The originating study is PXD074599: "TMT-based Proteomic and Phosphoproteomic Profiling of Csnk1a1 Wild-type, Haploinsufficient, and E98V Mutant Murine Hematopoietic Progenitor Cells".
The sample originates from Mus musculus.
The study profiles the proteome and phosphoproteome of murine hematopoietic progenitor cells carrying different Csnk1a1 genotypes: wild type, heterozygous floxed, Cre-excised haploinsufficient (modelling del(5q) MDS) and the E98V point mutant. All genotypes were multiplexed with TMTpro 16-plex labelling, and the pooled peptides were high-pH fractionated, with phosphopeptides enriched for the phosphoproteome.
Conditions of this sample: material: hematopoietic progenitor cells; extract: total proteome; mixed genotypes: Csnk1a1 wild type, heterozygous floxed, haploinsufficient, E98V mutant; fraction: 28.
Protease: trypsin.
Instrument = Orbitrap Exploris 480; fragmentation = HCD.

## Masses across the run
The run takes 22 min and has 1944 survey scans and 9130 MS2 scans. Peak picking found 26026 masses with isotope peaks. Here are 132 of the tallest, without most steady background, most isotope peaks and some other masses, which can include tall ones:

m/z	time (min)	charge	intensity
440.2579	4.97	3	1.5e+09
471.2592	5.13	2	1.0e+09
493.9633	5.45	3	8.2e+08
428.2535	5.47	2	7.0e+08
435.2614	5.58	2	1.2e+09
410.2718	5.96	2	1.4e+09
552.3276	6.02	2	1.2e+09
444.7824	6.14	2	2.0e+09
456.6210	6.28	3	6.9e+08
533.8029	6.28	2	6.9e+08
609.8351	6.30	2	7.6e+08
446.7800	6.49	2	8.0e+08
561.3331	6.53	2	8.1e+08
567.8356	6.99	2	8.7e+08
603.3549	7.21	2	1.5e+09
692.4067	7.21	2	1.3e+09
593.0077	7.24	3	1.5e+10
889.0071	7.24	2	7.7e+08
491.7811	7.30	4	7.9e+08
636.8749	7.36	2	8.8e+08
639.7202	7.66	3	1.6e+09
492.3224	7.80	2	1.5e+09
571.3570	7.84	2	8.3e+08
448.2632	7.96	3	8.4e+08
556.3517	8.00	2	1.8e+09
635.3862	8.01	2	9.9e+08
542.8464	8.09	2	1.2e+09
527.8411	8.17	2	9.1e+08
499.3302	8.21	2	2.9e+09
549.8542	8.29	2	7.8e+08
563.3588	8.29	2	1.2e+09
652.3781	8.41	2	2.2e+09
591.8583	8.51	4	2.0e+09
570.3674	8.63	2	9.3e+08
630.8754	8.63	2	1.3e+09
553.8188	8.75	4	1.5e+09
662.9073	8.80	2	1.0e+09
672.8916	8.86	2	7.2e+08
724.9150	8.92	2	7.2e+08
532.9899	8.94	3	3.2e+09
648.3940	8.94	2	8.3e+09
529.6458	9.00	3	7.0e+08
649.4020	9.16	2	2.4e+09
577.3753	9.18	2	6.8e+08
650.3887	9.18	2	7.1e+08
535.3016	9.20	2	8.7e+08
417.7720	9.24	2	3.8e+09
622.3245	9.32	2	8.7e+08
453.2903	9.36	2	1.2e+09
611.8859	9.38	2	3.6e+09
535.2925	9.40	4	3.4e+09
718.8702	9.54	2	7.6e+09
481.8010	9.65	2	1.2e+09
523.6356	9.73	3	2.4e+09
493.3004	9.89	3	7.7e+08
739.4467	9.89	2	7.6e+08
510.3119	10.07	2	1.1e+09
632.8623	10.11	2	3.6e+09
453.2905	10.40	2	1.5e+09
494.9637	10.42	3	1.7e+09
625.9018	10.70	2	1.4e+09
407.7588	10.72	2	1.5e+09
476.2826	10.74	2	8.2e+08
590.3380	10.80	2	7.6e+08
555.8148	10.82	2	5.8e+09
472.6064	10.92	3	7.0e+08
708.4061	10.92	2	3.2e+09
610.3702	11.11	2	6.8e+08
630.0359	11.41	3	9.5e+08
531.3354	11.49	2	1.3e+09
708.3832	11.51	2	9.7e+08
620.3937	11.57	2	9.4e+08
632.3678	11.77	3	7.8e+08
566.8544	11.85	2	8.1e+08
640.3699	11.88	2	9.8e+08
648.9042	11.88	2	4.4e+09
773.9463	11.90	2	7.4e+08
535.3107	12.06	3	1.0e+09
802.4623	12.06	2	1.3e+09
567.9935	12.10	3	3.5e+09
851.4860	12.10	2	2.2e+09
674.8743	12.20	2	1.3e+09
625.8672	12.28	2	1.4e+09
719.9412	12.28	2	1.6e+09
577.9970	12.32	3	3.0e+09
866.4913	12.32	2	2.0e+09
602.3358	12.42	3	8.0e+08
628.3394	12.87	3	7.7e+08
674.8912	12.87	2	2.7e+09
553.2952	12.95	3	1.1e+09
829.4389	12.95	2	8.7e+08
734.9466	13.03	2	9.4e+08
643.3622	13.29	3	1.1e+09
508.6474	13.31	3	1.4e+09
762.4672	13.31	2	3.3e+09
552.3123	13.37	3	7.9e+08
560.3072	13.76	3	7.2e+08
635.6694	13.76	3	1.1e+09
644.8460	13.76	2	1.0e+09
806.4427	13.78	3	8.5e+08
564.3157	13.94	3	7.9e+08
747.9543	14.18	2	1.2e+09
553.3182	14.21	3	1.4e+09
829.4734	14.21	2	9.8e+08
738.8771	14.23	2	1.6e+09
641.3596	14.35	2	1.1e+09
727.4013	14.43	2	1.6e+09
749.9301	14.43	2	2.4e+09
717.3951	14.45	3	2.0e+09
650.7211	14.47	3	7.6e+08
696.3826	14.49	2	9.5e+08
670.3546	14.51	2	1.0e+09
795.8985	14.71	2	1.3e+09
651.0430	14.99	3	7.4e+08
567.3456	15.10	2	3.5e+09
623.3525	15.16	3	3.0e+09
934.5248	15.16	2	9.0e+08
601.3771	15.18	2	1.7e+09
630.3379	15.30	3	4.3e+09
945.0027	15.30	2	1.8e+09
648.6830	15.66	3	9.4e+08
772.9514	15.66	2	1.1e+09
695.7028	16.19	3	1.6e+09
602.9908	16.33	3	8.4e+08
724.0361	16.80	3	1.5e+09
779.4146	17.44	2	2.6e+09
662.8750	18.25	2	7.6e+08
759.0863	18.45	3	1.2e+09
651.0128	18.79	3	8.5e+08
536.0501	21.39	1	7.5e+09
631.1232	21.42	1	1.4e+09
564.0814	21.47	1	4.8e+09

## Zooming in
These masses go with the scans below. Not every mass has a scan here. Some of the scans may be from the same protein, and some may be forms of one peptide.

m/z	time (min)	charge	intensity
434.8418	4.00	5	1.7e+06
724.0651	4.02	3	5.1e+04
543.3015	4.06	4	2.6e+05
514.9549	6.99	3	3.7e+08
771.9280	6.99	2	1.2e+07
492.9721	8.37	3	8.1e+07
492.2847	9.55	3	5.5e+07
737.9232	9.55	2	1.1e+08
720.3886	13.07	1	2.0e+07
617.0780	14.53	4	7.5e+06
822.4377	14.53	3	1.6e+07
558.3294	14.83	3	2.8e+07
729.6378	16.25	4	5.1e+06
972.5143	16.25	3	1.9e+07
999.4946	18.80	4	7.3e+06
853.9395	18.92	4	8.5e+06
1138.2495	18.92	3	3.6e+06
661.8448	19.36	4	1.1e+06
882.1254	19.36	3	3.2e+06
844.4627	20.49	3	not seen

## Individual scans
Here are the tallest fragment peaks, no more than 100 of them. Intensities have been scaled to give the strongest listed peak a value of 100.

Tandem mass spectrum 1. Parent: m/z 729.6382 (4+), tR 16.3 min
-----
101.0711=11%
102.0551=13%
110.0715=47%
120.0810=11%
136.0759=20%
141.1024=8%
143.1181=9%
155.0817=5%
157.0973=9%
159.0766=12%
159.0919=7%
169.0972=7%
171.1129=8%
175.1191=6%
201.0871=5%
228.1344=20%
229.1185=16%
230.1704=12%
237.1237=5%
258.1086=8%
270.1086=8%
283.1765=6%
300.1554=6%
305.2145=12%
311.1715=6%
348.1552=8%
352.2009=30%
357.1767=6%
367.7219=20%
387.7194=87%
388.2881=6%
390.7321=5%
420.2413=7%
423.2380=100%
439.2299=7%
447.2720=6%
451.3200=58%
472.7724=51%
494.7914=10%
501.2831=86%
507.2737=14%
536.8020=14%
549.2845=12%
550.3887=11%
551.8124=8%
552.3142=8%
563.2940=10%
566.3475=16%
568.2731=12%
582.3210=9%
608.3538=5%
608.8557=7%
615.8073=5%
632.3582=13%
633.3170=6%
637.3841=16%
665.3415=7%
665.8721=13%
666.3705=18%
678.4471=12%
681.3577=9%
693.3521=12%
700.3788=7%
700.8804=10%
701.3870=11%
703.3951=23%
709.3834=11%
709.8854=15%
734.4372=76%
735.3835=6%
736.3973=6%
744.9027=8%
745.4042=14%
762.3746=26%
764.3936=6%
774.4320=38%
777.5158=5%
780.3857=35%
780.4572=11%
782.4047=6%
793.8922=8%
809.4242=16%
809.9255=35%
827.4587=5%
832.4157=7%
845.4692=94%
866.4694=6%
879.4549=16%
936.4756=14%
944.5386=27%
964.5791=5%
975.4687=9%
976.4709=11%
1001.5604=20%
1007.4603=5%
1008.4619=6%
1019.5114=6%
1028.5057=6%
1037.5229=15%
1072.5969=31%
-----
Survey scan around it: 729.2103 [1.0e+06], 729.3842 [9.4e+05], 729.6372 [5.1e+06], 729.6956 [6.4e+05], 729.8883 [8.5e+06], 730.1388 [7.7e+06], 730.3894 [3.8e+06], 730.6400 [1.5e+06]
Sequence: (+304.21)-SDWSVGTPGGVQEITYTVPADK(+304.21)
Estimated confidence: good
From: Far upstream element (FUSE) binding protein 3 (Fubp3, Q3TIX6)
Peaks accounted for: 101.0711 = immonium Q; 102.0551 = immonium E; 136.0759 = immonium Y; 159.0919 = immonium W; 305.2145 = whole tag; 311.1715 = internal PGGV; 357.1767 = internal VQE; 367.7219 = y4²⁺; 439.2299 = internal PGGVQ; 451.3200 = y1; 507.2737 = b2; 566.3475 = y2; 568.2731 = internal PGGVQE; 637.3841 = y3; 693.3521 = b3; 734.4372 = y4; 762.3746 = b4-H2O; 780.3857 = b4; 879.4549 = b5; 936.4756 = b6; 1019.5114 = b7-H2O; 1037.5229 = b7

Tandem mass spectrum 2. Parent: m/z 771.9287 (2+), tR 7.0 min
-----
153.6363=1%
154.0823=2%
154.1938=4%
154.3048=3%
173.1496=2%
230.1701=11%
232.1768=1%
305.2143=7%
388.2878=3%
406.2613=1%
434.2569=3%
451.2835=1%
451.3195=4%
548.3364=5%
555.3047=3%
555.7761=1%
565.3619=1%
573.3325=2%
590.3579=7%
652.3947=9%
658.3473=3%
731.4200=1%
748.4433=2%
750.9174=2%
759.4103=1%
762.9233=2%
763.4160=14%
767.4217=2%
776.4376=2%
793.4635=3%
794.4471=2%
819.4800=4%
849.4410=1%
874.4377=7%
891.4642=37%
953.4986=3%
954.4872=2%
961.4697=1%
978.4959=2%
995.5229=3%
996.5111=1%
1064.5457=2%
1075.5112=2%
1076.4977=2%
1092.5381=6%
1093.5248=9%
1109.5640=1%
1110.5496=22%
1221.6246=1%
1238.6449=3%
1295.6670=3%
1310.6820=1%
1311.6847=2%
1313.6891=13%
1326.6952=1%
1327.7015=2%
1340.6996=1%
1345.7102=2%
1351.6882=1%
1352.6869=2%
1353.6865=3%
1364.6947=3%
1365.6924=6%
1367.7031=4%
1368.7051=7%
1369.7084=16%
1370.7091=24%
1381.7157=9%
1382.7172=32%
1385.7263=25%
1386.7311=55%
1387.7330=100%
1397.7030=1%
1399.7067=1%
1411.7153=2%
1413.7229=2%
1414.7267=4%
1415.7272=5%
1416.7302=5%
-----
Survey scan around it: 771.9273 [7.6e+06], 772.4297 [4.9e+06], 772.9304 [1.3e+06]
Sequence: (+304.21)-ERWDSNK(+304.21)
Estimated confidence: firm
From: Coagulation factor XIII A chain (F13a1, Q8BH61)
Peaks accounted for: 305.2143 = whole tag; 406.2613 = a1; 434.2569 = b1; 451.3195 = y1; 548.3364 = y2-NH3; 555.3047 = y6²⁺; 565.3619 = y2; 573.3325 = b2-NH3; 590.3579 = b2; 652.3947 = y3; 748.4433 = a3; 759.4103 = b3-NH3; 762.9233 = p-H2O²⁺; 763.4160 = p-NH3²⁺; 767.4217 = y4; 776.4376 = b3; 874.4377 = b4-NH3; 891.4642 = b4; 953.4986 = y5; 961.4697 = b5-NH3; 978.4959 = b5; 1064.5457 = a6; 1075.5112 = b6-NH3; 1092.5381 = b6

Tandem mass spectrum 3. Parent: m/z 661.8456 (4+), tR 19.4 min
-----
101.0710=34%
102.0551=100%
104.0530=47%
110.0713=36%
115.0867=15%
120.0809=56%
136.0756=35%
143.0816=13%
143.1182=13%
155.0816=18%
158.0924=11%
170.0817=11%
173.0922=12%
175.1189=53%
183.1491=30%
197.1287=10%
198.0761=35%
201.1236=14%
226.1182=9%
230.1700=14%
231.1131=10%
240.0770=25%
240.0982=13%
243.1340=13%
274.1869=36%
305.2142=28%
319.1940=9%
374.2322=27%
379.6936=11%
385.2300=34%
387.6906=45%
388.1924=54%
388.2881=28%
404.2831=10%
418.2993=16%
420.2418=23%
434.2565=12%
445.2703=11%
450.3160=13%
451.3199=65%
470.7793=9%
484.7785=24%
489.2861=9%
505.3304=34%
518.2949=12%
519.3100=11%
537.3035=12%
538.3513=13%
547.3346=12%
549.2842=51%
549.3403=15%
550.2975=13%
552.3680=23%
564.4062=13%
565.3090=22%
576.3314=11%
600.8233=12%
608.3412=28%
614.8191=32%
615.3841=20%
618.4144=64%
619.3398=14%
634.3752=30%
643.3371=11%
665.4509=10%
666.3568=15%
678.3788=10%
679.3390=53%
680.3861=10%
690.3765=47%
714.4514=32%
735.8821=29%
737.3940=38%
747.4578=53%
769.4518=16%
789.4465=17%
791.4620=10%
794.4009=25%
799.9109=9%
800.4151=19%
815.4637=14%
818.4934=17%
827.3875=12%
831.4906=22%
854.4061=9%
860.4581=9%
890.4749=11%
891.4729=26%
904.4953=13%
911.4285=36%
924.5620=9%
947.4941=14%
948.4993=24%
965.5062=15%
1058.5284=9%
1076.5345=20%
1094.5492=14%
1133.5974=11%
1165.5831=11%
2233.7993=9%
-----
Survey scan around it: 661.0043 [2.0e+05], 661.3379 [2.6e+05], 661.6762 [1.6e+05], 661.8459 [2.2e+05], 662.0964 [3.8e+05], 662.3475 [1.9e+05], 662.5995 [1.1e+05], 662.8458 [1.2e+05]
Sequence: (+304.21)-NAVLEHMEELQEQVATLTER
Estimated confidence: firm
From: Formin-like protein 1 (Fmnl1, Q9JL26)
Peaks accounted for: 101.0710 = immonium Q; 102.0551 = immonium E; 104.0530 = immonium M; 110.0713 = immonium H; 158.0924 = y1-NH3; 175.1189 = y1; 305.2142 = whole tag; 484.7785 = b6²⁺; 518.2949 = y4; 550.2975 = b7²⁺; 614.8191 = b8²⁺; 619.3398 = y5; 679.3390 = b9²⁺; 690.3765 = y6; 735.8821 = b10²⁺; 789.4465 = y7; 799.9109 = b11²⁺; 831.4906 = b5

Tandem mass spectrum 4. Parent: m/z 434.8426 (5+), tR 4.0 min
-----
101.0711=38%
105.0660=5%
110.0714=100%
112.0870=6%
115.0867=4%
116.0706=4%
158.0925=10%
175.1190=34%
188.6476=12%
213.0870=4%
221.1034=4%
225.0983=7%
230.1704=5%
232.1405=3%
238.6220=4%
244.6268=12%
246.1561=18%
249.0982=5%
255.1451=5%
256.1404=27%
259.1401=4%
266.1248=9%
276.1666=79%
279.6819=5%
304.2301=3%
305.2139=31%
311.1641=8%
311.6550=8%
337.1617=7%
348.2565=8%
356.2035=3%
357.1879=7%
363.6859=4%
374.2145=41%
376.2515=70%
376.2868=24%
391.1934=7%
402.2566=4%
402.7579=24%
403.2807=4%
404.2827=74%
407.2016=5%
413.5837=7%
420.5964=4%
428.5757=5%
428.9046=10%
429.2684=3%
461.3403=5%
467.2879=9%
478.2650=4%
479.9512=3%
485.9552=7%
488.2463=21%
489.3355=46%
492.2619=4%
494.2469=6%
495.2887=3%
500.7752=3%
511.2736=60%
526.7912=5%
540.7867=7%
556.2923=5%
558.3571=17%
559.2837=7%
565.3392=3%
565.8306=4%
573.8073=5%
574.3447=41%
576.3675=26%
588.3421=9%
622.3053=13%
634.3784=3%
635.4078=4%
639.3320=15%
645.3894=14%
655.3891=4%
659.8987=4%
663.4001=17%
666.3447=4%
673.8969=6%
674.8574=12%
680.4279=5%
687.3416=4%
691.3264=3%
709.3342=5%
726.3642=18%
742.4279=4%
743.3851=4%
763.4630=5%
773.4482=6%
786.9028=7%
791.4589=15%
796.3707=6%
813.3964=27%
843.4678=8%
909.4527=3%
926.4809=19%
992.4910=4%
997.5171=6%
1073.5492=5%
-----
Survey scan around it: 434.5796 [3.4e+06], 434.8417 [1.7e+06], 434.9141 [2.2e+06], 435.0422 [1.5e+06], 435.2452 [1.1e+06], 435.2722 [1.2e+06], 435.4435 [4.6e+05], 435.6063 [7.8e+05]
Sequence: (+304.21)-VPPSHTVRPAHQAPDTR
Estimated confidence: firm
From: Abscission/NoCut checkpoint regulator (Zfyve19, Q9DAZ9)
Peaks accounted for: 101.0711 = immonium Q; 110.0714 = immonium H; 112.0870 = immonium R-NH3; 158.0925 = y1-NH3; 175.1190 = y1; 244.6268 = y4²⁺; 259.1401 = y2-NH3; 276.1666 = y2; 305.2139 = whole tag; 337.1617 = internal AHQ; 376.2868 = a1; 391.1934 = y3; 404.2827 = b1; 488.2463 = y4; 495.2887 = b11³⁺; 559.2837 = y5; 666.3447 = y12-NH3²⁺; 673.8969 = b10²⁺; 674.8574 = y12²⁺; 687.3416 = y6; 742.4279 = b11²⁺; 743.3851 = y13²⁺; 786.9028 = y14²⁺; 992.4910 = y9

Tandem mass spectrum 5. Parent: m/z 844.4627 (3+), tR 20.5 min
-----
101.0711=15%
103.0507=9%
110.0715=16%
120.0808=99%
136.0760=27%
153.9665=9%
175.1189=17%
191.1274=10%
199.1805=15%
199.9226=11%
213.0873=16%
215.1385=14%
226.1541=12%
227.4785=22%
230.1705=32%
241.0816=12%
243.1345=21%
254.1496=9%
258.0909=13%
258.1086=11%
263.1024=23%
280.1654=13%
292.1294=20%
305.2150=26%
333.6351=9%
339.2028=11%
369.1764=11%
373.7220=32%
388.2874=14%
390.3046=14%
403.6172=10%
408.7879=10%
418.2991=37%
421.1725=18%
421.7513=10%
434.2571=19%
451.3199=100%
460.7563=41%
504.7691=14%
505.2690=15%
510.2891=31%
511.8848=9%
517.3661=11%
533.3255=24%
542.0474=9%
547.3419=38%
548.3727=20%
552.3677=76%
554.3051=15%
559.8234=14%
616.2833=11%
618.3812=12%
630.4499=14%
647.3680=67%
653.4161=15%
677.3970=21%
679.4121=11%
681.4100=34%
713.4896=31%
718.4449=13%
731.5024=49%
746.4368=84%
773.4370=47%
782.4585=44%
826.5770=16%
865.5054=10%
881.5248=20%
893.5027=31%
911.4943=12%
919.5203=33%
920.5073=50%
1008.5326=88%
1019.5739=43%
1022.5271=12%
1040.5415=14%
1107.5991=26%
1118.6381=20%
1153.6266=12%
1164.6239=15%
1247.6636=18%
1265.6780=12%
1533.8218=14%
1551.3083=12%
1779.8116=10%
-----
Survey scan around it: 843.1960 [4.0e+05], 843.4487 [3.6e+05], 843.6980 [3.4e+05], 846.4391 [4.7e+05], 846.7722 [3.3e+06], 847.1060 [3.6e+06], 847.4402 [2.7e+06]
Sequence: (+304.21)-LDNVFDVGTLLEETETK(+304.21)
Estimated confidence: firm
From: Formin-like protein 1 (Fmnl1, Q9JL26)
Peaks accounted for: 120.0808 = immonium F; 215.1385 = internal TL; 243.1345 = internal LE; 263.1024 = internal FD; 305.2150 = whole tag; 390.3046 = a1; 418.2991 = b1; 451.3199 = y1; 533.3255 = b2; 552.3677 = y2; 647.3680 = b3; 681.4100 = y3; 718.4449 = a4; 746.4368 = b4; 782.4585 = y4; 865.5054 = a5; 893.5027 = b5; 911.4943 = y5; 1008.5326 = b6; 1022.5271 = y6-H2O; 1040.5415 = y6; 1107.5991 = b7; 1153.6266 = y7; 1164.6239 = b8; 1247.6636 = b9-H2O; 1265.6780 = b9

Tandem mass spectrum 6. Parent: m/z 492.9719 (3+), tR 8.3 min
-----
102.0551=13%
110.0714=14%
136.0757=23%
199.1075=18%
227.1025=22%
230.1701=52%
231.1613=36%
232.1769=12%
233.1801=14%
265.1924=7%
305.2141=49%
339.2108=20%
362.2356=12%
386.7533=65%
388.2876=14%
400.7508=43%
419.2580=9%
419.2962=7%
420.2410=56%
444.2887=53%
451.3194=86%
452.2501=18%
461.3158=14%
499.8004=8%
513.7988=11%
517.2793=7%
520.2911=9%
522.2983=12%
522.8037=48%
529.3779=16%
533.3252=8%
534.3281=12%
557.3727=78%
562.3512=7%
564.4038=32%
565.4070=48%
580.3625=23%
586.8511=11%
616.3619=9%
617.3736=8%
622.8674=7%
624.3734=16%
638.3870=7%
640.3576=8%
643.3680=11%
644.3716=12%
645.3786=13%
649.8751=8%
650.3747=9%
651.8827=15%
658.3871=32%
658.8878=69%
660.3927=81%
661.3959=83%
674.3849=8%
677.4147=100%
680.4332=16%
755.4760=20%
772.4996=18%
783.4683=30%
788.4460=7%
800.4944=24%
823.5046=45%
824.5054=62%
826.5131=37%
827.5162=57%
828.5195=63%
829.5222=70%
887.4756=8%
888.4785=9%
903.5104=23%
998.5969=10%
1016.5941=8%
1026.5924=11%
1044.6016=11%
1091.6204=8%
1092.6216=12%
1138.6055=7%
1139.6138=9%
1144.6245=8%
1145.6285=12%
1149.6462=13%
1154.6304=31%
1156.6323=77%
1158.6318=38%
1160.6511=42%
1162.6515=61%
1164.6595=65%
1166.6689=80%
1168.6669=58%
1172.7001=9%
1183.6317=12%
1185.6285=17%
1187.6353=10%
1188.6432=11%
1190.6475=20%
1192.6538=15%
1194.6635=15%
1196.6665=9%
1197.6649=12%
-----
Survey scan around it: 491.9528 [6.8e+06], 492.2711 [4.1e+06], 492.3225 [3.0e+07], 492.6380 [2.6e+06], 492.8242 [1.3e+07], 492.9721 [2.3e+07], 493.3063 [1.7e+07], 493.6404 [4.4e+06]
Sequence: (+304.21)-RIPEPEK(+304.21)
Estimated confidence: good
From: Formin-like protein 1 (Fmnl1, Q9JL26)
Peaks accounted for: 102.0551 = immonium E; 231.1613 = b1²⁺; 305.2141 = whole tag; 339.2108 = y3²⁺; 400.7508 = b4²⁺; 451.3194 = y1; 461.3158 = b1; 499.8004 = y6-H2O²⁺; 513.7988 = b6²⁺; 557.3727 = b2-NH3; 562.3512 = y2-H2O; 580.3625 = y2; 660.3927 = y3-NH3; 677.4147 = y3; 772.4996 = a4; 783.4683 = b4-NH3; 788.4460 = y4-H2O; 800.4944 = b4; 903.5104 = y5; 998.5969 = a6; 1016.5941 = y6; 1026.5924 = b6

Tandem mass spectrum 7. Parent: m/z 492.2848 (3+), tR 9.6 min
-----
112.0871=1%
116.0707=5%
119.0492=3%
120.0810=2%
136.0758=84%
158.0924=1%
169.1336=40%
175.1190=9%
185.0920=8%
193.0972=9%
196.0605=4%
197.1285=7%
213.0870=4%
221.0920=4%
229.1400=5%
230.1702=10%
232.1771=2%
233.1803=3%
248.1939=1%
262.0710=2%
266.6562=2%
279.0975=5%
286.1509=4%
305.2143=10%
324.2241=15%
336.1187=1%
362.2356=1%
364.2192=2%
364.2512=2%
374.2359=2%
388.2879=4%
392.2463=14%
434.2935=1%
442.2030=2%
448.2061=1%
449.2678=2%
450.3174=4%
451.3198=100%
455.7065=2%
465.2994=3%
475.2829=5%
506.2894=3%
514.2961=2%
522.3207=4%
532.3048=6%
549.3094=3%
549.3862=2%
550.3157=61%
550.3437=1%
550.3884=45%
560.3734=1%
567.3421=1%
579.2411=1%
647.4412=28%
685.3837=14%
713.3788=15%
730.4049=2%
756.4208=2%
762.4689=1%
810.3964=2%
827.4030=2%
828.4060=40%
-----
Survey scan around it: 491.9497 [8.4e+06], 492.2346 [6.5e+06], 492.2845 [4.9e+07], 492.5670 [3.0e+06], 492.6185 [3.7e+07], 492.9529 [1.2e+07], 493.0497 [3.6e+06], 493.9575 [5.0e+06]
Sequence: (+304.21)-STGYDPVK(+304.21)
Estimated confidence: firm
From: SUMO-activating enzyme subunit 2 (Uba2, Q9Z1F9)
Peaks accounted for: 136.0758 = immonium Y; 169.1336 = internal PV-CO; 185.0920 = internal DP-CO; 193.0972 = internal GY-CO; 197.1285 = internal PV; 213.0870 = internal DP; 221.0920 = internal GY; 279.0975 = internal YD; 305.2143 = whole tag; 324.2241 = y3²⁺; 336.1187 = internal GYD; 364.2512 = a1; 392.2463 = b1; 434.2935 = y1-NH3; 451.3198 = y1; 465.2994 = a2; 475.2829 = b2-H2O; 522.3207 = a3; 532.3048 = b3-H2O; 550.3157 = b3; 550.3884 = y2; 647.4412 = y3; 685.3837 = a4; 713.3788 = b4; 762.4689 = y4; 810.3964 = b5-H2O; 828.4060 = b5

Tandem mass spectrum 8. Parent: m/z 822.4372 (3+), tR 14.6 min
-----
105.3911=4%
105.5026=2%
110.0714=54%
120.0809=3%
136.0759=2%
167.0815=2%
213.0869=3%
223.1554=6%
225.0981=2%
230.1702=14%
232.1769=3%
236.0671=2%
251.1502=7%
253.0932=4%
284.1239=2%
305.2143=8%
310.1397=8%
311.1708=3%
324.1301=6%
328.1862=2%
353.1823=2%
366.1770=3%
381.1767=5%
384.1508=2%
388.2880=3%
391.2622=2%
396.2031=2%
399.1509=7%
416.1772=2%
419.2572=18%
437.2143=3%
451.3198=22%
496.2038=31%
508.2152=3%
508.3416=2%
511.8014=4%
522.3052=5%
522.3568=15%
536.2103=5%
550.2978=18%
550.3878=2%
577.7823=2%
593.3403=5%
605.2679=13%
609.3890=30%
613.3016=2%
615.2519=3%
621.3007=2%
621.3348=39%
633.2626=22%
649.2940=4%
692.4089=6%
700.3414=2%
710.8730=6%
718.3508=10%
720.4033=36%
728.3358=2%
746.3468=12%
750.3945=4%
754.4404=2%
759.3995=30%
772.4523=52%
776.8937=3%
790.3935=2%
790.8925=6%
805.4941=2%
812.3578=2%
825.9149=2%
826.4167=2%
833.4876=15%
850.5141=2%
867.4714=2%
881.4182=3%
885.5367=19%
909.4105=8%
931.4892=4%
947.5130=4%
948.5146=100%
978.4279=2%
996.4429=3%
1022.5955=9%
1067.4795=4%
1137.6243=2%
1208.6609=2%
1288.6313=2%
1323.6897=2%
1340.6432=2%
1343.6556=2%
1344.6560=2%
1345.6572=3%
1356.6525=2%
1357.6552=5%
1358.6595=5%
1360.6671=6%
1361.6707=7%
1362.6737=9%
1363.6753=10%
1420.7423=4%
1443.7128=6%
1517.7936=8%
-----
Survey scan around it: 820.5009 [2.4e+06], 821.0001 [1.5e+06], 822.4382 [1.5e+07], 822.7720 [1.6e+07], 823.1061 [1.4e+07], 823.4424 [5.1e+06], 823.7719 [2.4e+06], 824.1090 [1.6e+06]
Sequence: (+304.21)-NMAVLDPPDADHLYSAK(+304.21)
Estimated confidence: firm
From: Cell division cycle and apoptosis regulator protein 1 (Ccar1, Q8CH18)
Peaks accounted for: 110.0714 = immonium H; 136.0759 = immonium Y; 213.0869 = internal DP; 223.1554 = internal HL-CO; 225.0981 = internal DH-CO; 251.1502 = internal HL; 253.0932 = internal DH; 284.1239 = internal PDA; 305.2143 = whole tag; 310.1397 = internal DPP; 324.1301 = internal ADH; 328.1862 = internal VLD; 366.1770 = internal DHL; 381.1767 = internal PPDA; 391.2622 = a1; 399.1509 = internal PDAD; 419.2572 = b1; 437.2143 = internal ADHL; 451.3198 = y1; 496.2038 = internal PPDAD; 511.8014 = y6²⁺; 522.3052 = a2; 522.3568 = y2; 536.2103 = internal PDADH; 550.2978 = b2; 593.3403 = a3; 609.3890 = y3; 621.3348 = b3; 633.2626 = internal PPDADH; 649.2940 = internal PDADHL; 692.4089 = a4; 710.8730 = y10²⁺; 720.4033 = b4; 750.3945 = y11-H2O²⁺; 754.4404 = y4-H2O; 759.3995 = y11²⁺; 772.4523 = y4; 790.8925 = b12²⁺; 805.4941 = a5; 833.4876 = b5; 885.5367 = y5; 931.4892 = b6-NH3; 948.5146 = b6; 1022.5955 = y6; 1137.6243 = y7; 1208.6609 = y8; 1323.6897 = y9; 1420.7423 = y10; 1443.7128 = b11; 1517.7936 = y11

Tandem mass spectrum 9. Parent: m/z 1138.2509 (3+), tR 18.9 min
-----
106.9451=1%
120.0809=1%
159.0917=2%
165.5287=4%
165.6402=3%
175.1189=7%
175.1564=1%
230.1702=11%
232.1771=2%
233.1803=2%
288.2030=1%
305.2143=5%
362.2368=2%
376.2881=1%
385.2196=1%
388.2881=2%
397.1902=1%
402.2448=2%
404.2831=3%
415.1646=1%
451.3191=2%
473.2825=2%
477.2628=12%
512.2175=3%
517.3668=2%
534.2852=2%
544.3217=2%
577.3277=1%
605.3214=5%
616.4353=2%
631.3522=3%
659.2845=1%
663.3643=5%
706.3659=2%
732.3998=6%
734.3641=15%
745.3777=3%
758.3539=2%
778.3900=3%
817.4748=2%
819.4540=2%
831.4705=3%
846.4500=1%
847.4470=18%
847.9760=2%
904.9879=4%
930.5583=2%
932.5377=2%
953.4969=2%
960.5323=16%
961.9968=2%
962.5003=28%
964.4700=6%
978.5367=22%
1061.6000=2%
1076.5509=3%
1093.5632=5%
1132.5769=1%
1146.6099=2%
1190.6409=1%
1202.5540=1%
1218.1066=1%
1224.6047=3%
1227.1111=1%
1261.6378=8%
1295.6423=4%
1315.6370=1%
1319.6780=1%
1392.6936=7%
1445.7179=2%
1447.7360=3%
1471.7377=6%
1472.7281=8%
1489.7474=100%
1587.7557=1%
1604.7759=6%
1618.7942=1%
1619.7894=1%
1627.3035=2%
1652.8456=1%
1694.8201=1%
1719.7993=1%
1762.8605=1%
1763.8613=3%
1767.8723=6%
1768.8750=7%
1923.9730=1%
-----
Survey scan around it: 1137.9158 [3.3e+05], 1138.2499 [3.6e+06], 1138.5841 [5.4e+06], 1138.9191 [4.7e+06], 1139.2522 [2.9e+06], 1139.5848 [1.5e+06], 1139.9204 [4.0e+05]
Sequence: (+304.21)-GDGAELIWDK(+304.21)DDPPAMDFVTSAANLR
Estimated confidence: firm
From: SUMO-activating enzyme subunit 2 (Uba2, Q9Z1F9)
Peaks accounted for: 120.0809 = immonium F; 159.0917 = immonium W; 175.1189 = y1; 288.2030 = y2; 305.2143 = whole tag; 362.2368 = b1; 385.2196 = y3-NH3; 397.1902 = internal PPAM; 402.2448 = y3; 415.1646 = internal PAMD; 473.2825 = y4; 477.2628 = b2; 512.2175 = internal PPAMD; 534.2852 = b3; 544.3217 = y5; 577.3277 = a4; 605.3214 = b4; 631.3522 = y6; 659.2845 = internal PPAMDF; 663.3643 = internal DK(+304.21)D; 706.3659 = a5; 732.3998 = y7; 734.3641 = b5; 745.3777 = y14²⁺; 778.3900 = internal DK(+304.21)DD; 819.4540 = a6; 831.4705 = y8; 847.4470 = b6; 904.9879 = b11²⁺; 932.5377 = a7; 953.4969 = b12-H2O²⁺; 960.5323 = b7; 962.5003 = b12²⁺; 978.5367 = y9; 1076.5509 = y17²⁺; 1093.5632 = y10; 1132.5769 = p-NH3³⁺; 1146.6099 = b8; 1218.1066 = b17²⁺; 1224.6047 = y11; 1227.1111 = y19²⁺; 1261.6378 = b9; 1295.6423 = y12; 1392.6936 = y13; 1471.7377 = y14-H2O; 1472.7281 = y14-NH3; 1489.7474 = y14; 1587.7557 = y15-NH3; 1604.7759 = y15; 1719.7993 = y16

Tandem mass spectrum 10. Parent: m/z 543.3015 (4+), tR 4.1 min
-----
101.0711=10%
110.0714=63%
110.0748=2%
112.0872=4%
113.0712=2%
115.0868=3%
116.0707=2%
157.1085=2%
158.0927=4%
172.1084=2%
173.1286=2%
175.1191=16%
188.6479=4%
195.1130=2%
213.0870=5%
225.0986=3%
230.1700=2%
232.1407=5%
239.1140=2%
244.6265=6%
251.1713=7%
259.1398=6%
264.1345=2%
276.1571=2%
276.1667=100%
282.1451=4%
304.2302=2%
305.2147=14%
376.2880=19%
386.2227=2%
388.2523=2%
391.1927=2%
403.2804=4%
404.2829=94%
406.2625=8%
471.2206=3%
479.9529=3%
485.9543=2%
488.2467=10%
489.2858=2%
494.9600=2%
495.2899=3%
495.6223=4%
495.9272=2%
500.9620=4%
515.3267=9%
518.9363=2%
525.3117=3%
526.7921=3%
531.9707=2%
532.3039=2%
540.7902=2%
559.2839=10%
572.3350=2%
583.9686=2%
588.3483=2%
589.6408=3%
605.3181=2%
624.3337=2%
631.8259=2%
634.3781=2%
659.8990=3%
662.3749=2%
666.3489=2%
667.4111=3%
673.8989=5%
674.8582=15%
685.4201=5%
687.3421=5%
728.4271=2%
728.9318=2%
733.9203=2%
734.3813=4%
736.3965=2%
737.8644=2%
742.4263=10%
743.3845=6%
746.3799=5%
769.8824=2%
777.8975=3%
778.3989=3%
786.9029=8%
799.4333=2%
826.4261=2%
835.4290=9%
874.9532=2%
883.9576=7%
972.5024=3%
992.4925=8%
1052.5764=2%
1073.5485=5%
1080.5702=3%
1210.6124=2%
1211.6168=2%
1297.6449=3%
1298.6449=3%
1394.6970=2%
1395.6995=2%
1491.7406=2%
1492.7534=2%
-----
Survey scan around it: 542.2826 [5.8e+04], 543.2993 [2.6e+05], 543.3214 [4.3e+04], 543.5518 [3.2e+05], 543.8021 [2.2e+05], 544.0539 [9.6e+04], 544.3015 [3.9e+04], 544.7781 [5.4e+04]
The same neutral mass as scan 4, in a different charge state and at about the same time. Recurring here: that scan's y4, y4²⁺, y5, y6, y9, y12²⁺, y13²⁺ and y14²⁺.
Sequence: (+304.21)-VPPSHTVRPAHQAPDTR
Estimated confidence: firm
From: Abscission/NoCut checkpoint regulator (Zfyve19, Q9DAZ9)
Peaks accounted for: 101.0711 = immonium Q; 110.0714 = immonium H; 112.0872 = immonium R-NH3; 157.1085 = y1-H2O; 158.0927 = y1-NH3; 175.1191 = y1; 195.1130 = internal PP; 213.0870 = internal PD; 225.0986 = internal SH; 239.1140 = internal HT; 244.6265 = y4²⁺; 259.1398 = y2-NH3; 264.1345 = internal PPS-H2O; 276.1667 = y2; 282.1451 = internal PPS; 305.2147 = whole tag; 376.2880 = a1; 391.1927 = y3; 404.2829 = b1; 471.2206 = y4-NH3; 488.2467 = y4; 495.2899 = b11³⁺; 495.6223 = b11³⁺ M+1; 495.9272 = y13³⁺; 559.2839 = y5; 589.6408 = y16³⁺; 624.3337 = y11²⁺; 666.3489 = y12-NH3²⁺; 667.4111 = b4-H2O; 673.8989 = b10²⁺; 674.8582 = y12²⁺; 685.4201 = b4; 687.3421 = y6; 733.9203 = b11-NH3²⁺; 734.3813 = y13-H2O²⁺; 742.4263 = b11²⁺; 743.3845 = y13²⁺; 777.8975 = y14-H2O²⁺; 778.3989 = y14-H2O²⁺ M+1; 786.9029 = y14²⁺; 826.4261 = y15-H2O²⁺; 835.4290 = y15²⁺; 874.9532 = y16-H2O²⁺; 883.9576 = y16²⁺; 992.4925 = y9

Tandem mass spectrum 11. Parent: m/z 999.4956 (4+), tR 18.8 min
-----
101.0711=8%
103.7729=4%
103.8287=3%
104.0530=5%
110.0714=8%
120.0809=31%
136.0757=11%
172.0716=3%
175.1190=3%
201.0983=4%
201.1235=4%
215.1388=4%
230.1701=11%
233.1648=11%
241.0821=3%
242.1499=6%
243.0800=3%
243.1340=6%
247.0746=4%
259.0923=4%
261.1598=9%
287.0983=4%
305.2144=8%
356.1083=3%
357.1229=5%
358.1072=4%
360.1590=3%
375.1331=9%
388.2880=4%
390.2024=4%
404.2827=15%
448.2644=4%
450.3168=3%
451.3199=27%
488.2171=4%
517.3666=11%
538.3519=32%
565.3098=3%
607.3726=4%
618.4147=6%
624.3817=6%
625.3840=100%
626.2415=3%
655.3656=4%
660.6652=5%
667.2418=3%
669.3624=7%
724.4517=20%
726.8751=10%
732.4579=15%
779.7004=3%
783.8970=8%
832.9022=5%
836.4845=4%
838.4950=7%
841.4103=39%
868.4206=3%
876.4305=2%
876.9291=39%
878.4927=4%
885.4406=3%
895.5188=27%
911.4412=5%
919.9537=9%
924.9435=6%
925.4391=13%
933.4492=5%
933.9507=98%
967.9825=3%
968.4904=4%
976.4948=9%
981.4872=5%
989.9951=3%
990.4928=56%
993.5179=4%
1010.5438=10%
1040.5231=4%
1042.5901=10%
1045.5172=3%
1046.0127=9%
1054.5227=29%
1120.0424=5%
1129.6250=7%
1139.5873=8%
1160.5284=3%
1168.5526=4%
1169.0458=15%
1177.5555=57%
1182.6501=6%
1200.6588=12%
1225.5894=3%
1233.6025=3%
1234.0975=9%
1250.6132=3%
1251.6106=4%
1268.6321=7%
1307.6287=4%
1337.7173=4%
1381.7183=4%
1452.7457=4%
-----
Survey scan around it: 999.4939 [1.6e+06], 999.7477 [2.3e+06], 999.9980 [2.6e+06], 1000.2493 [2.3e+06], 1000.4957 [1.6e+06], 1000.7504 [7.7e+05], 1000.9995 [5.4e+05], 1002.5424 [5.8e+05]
Sequence: (+304.21)-VITNYFSAHDNDANLQMDIFLEEDGNVSSK(+304.21)
Estimated confidence: firm
From: Coagulation factor XIII A chain (F13a1, Q8BH61)
Peaks accounted for: 101.0711 = immonium Q; 104.0530 = immonium M; 110.0714 = immonium H; 120.0809 = immonium F; 136.0757 = immonium Y; 172.0716 = internal GN; 215.1388 = internal IT; 233.1648 = internal IF-CO; 241.0821 = internal EE-H2O; 242.1499 = internal LQ; 243.1340 = internal LE; 247.0746 = internal MD; 259.0923 = internal EE; 261.1598 = internal IF; 287.0983 = internal DGN; 305.2144 = whole tag; 360.1590 = internal MDI; 375.1331 = internal QMD; 390.2024 = internal FLE; 404.2827 = b1; 448.2644 = y6²⁺; 451.3199 = y1; 488.2171 = internal LQMD; 517.3666 = b2; 538.3519 = y2; 607.3726 = y3-H2O; 618.4147 = b3; 625.3840 = y3; 669.3624 = b9²⁺; 724.4517 = y4; 726.8751 = b10²⁺; 732.4579 = b4; 783.8970 = b11²⁺; 832.9022 = b12-NH3²⁺; 838.4950 = y5; 841.4103 = b12²⁺; 868.4206 = b13-NH3²⁺; 876.9291 = b13²⁺; 878.4927 = b5-NH3; 895.5188 = b5; 924.9435 = b14-H2O²⁺; 925.4391 = b14-NH3²⁺; 933.9507 = b14²⁺; 981.4872 = b15-H2O²⁺; 990.4928 = b15²⁺; 993.5179 = y7-NH3; 1010.5438 = y7; 1042.5901 = b6; 1045.5172 = b16-H2O²⁺; 1046.0127 = b16-NH3²⁺; 1054.5227 = b16²⁺; 1120.0424 = b17²⁺; 1129.6250 = b7; 1139.5873 = y8; 1168.5526 = b18-H2O²⁺; 1169.0458 = b18-NH3²⁺; 1177.5555 = b18²⁺; 1182.6501 = b8-H2O; 1200.6588 = b8; 1225.5894 = b19-NH3²⁺; 1234.0975 = b19²⁺; 1250.6132 = y9-H2O; 1251.6106 = y9-NH3; 1268.6321 = y9; 1307.6287 = b20²⁺; 1337.7173 = b9; 1381.7183 = y10; 1452.7457 = b10

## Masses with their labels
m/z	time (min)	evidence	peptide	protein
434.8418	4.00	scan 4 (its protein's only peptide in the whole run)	(+304.21)-VPPSHTVRPAHQAPDTR	Zfyve19 (rests on one peptide)
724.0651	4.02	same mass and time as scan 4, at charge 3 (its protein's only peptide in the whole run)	(+304.21)-VPPSHTVRPAHQAPDTR	Zfyve19 (rests on one peptide)
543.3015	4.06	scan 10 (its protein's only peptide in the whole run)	(+304.21)-VPPSHTVRPAHQAPDTR	Zfyve19 (rests on one peptide)
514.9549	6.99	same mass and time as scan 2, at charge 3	(+304.21)-ERWDSNK(+304.21)	F13a1
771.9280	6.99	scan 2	(+304.21)-ERWDSNK(+304.21)	F13a1
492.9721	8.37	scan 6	(+304.21)-RIPEPEK(+304.21)	Fmnl1
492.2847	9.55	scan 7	(+304.21)-STGYDPVK(+304.21)	Uba2
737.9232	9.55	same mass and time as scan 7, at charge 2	(+304.21)-STGYDPVK(+304.21)	Uba2
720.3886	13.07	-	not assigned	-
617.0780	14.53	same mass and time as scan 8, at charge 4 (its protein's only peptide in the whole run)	(+304.21)-NMAVLDPPDADHLYSAK(+304.21)	Ccar1 (rests on one peptide)
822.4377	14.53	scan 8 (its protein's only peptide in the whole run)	(+304.21)-NMAVLDPPDADHLYSAK(+304.21)	Ccar1 (rests on one peptide)
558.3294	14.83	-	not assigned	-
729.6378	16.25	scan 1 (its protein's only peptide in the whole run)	(+304.21)-SDWSVGTPGGVQEITYTVPADK(+304.21)	Fubp3 (rests on one peptide)
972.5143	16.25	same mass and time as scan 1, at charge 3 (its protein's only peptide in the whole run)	(+304.21)-SDWSVGTPGGVQEITYTVPADK(+304.21)	Fubp3 (rests on one peptide)
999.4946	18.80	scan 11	(+304.21)-VITNYFSAHDNDANLQMDIFLEEDGNVSSK(+304.21)	F13a1
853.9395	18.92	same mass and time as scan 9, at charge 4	(+304.21)-GDGAELIWDK(+304.21)DDPPAMDFVTSAANLR	Uba2
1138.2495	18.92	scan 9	(+304.21)-GDGAELIWDK(+304.21)DDPPAMDFVTSAANLR	Uba2
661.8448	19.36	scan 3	(+304.21)-NAVLEHMEELQEQVATLTER	Fmnl1
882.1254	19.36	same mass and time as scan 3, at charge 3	(+304.21)-NAVLEHMEELQEQVATLTER	Fmnl1
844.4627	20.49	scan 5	(+304.21)-LDNVFDVGTLLEETETK(+304.21)	Fmnl1

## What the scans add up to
- Scans 2 and 11: 2 peptides of Coagulation factor XIII A chain (F13a1, Q8BH61). These scans cover residues 56-62 and 335-364 of its 732 residues.
- Scans 3, 5 and 6: 3 peptides of Formin-like protein 1 (Fmnl1, Q9JL26). These scans cover residues 377-413 and 457-463 of its 1094 residues.
- Scans 7 and 9: 2 peptides of SUMO-activating enzyme subunit 2 (Uba2, Q9Z1F9). These scans cover residues 246-253 and 335-360 of its 638 residues.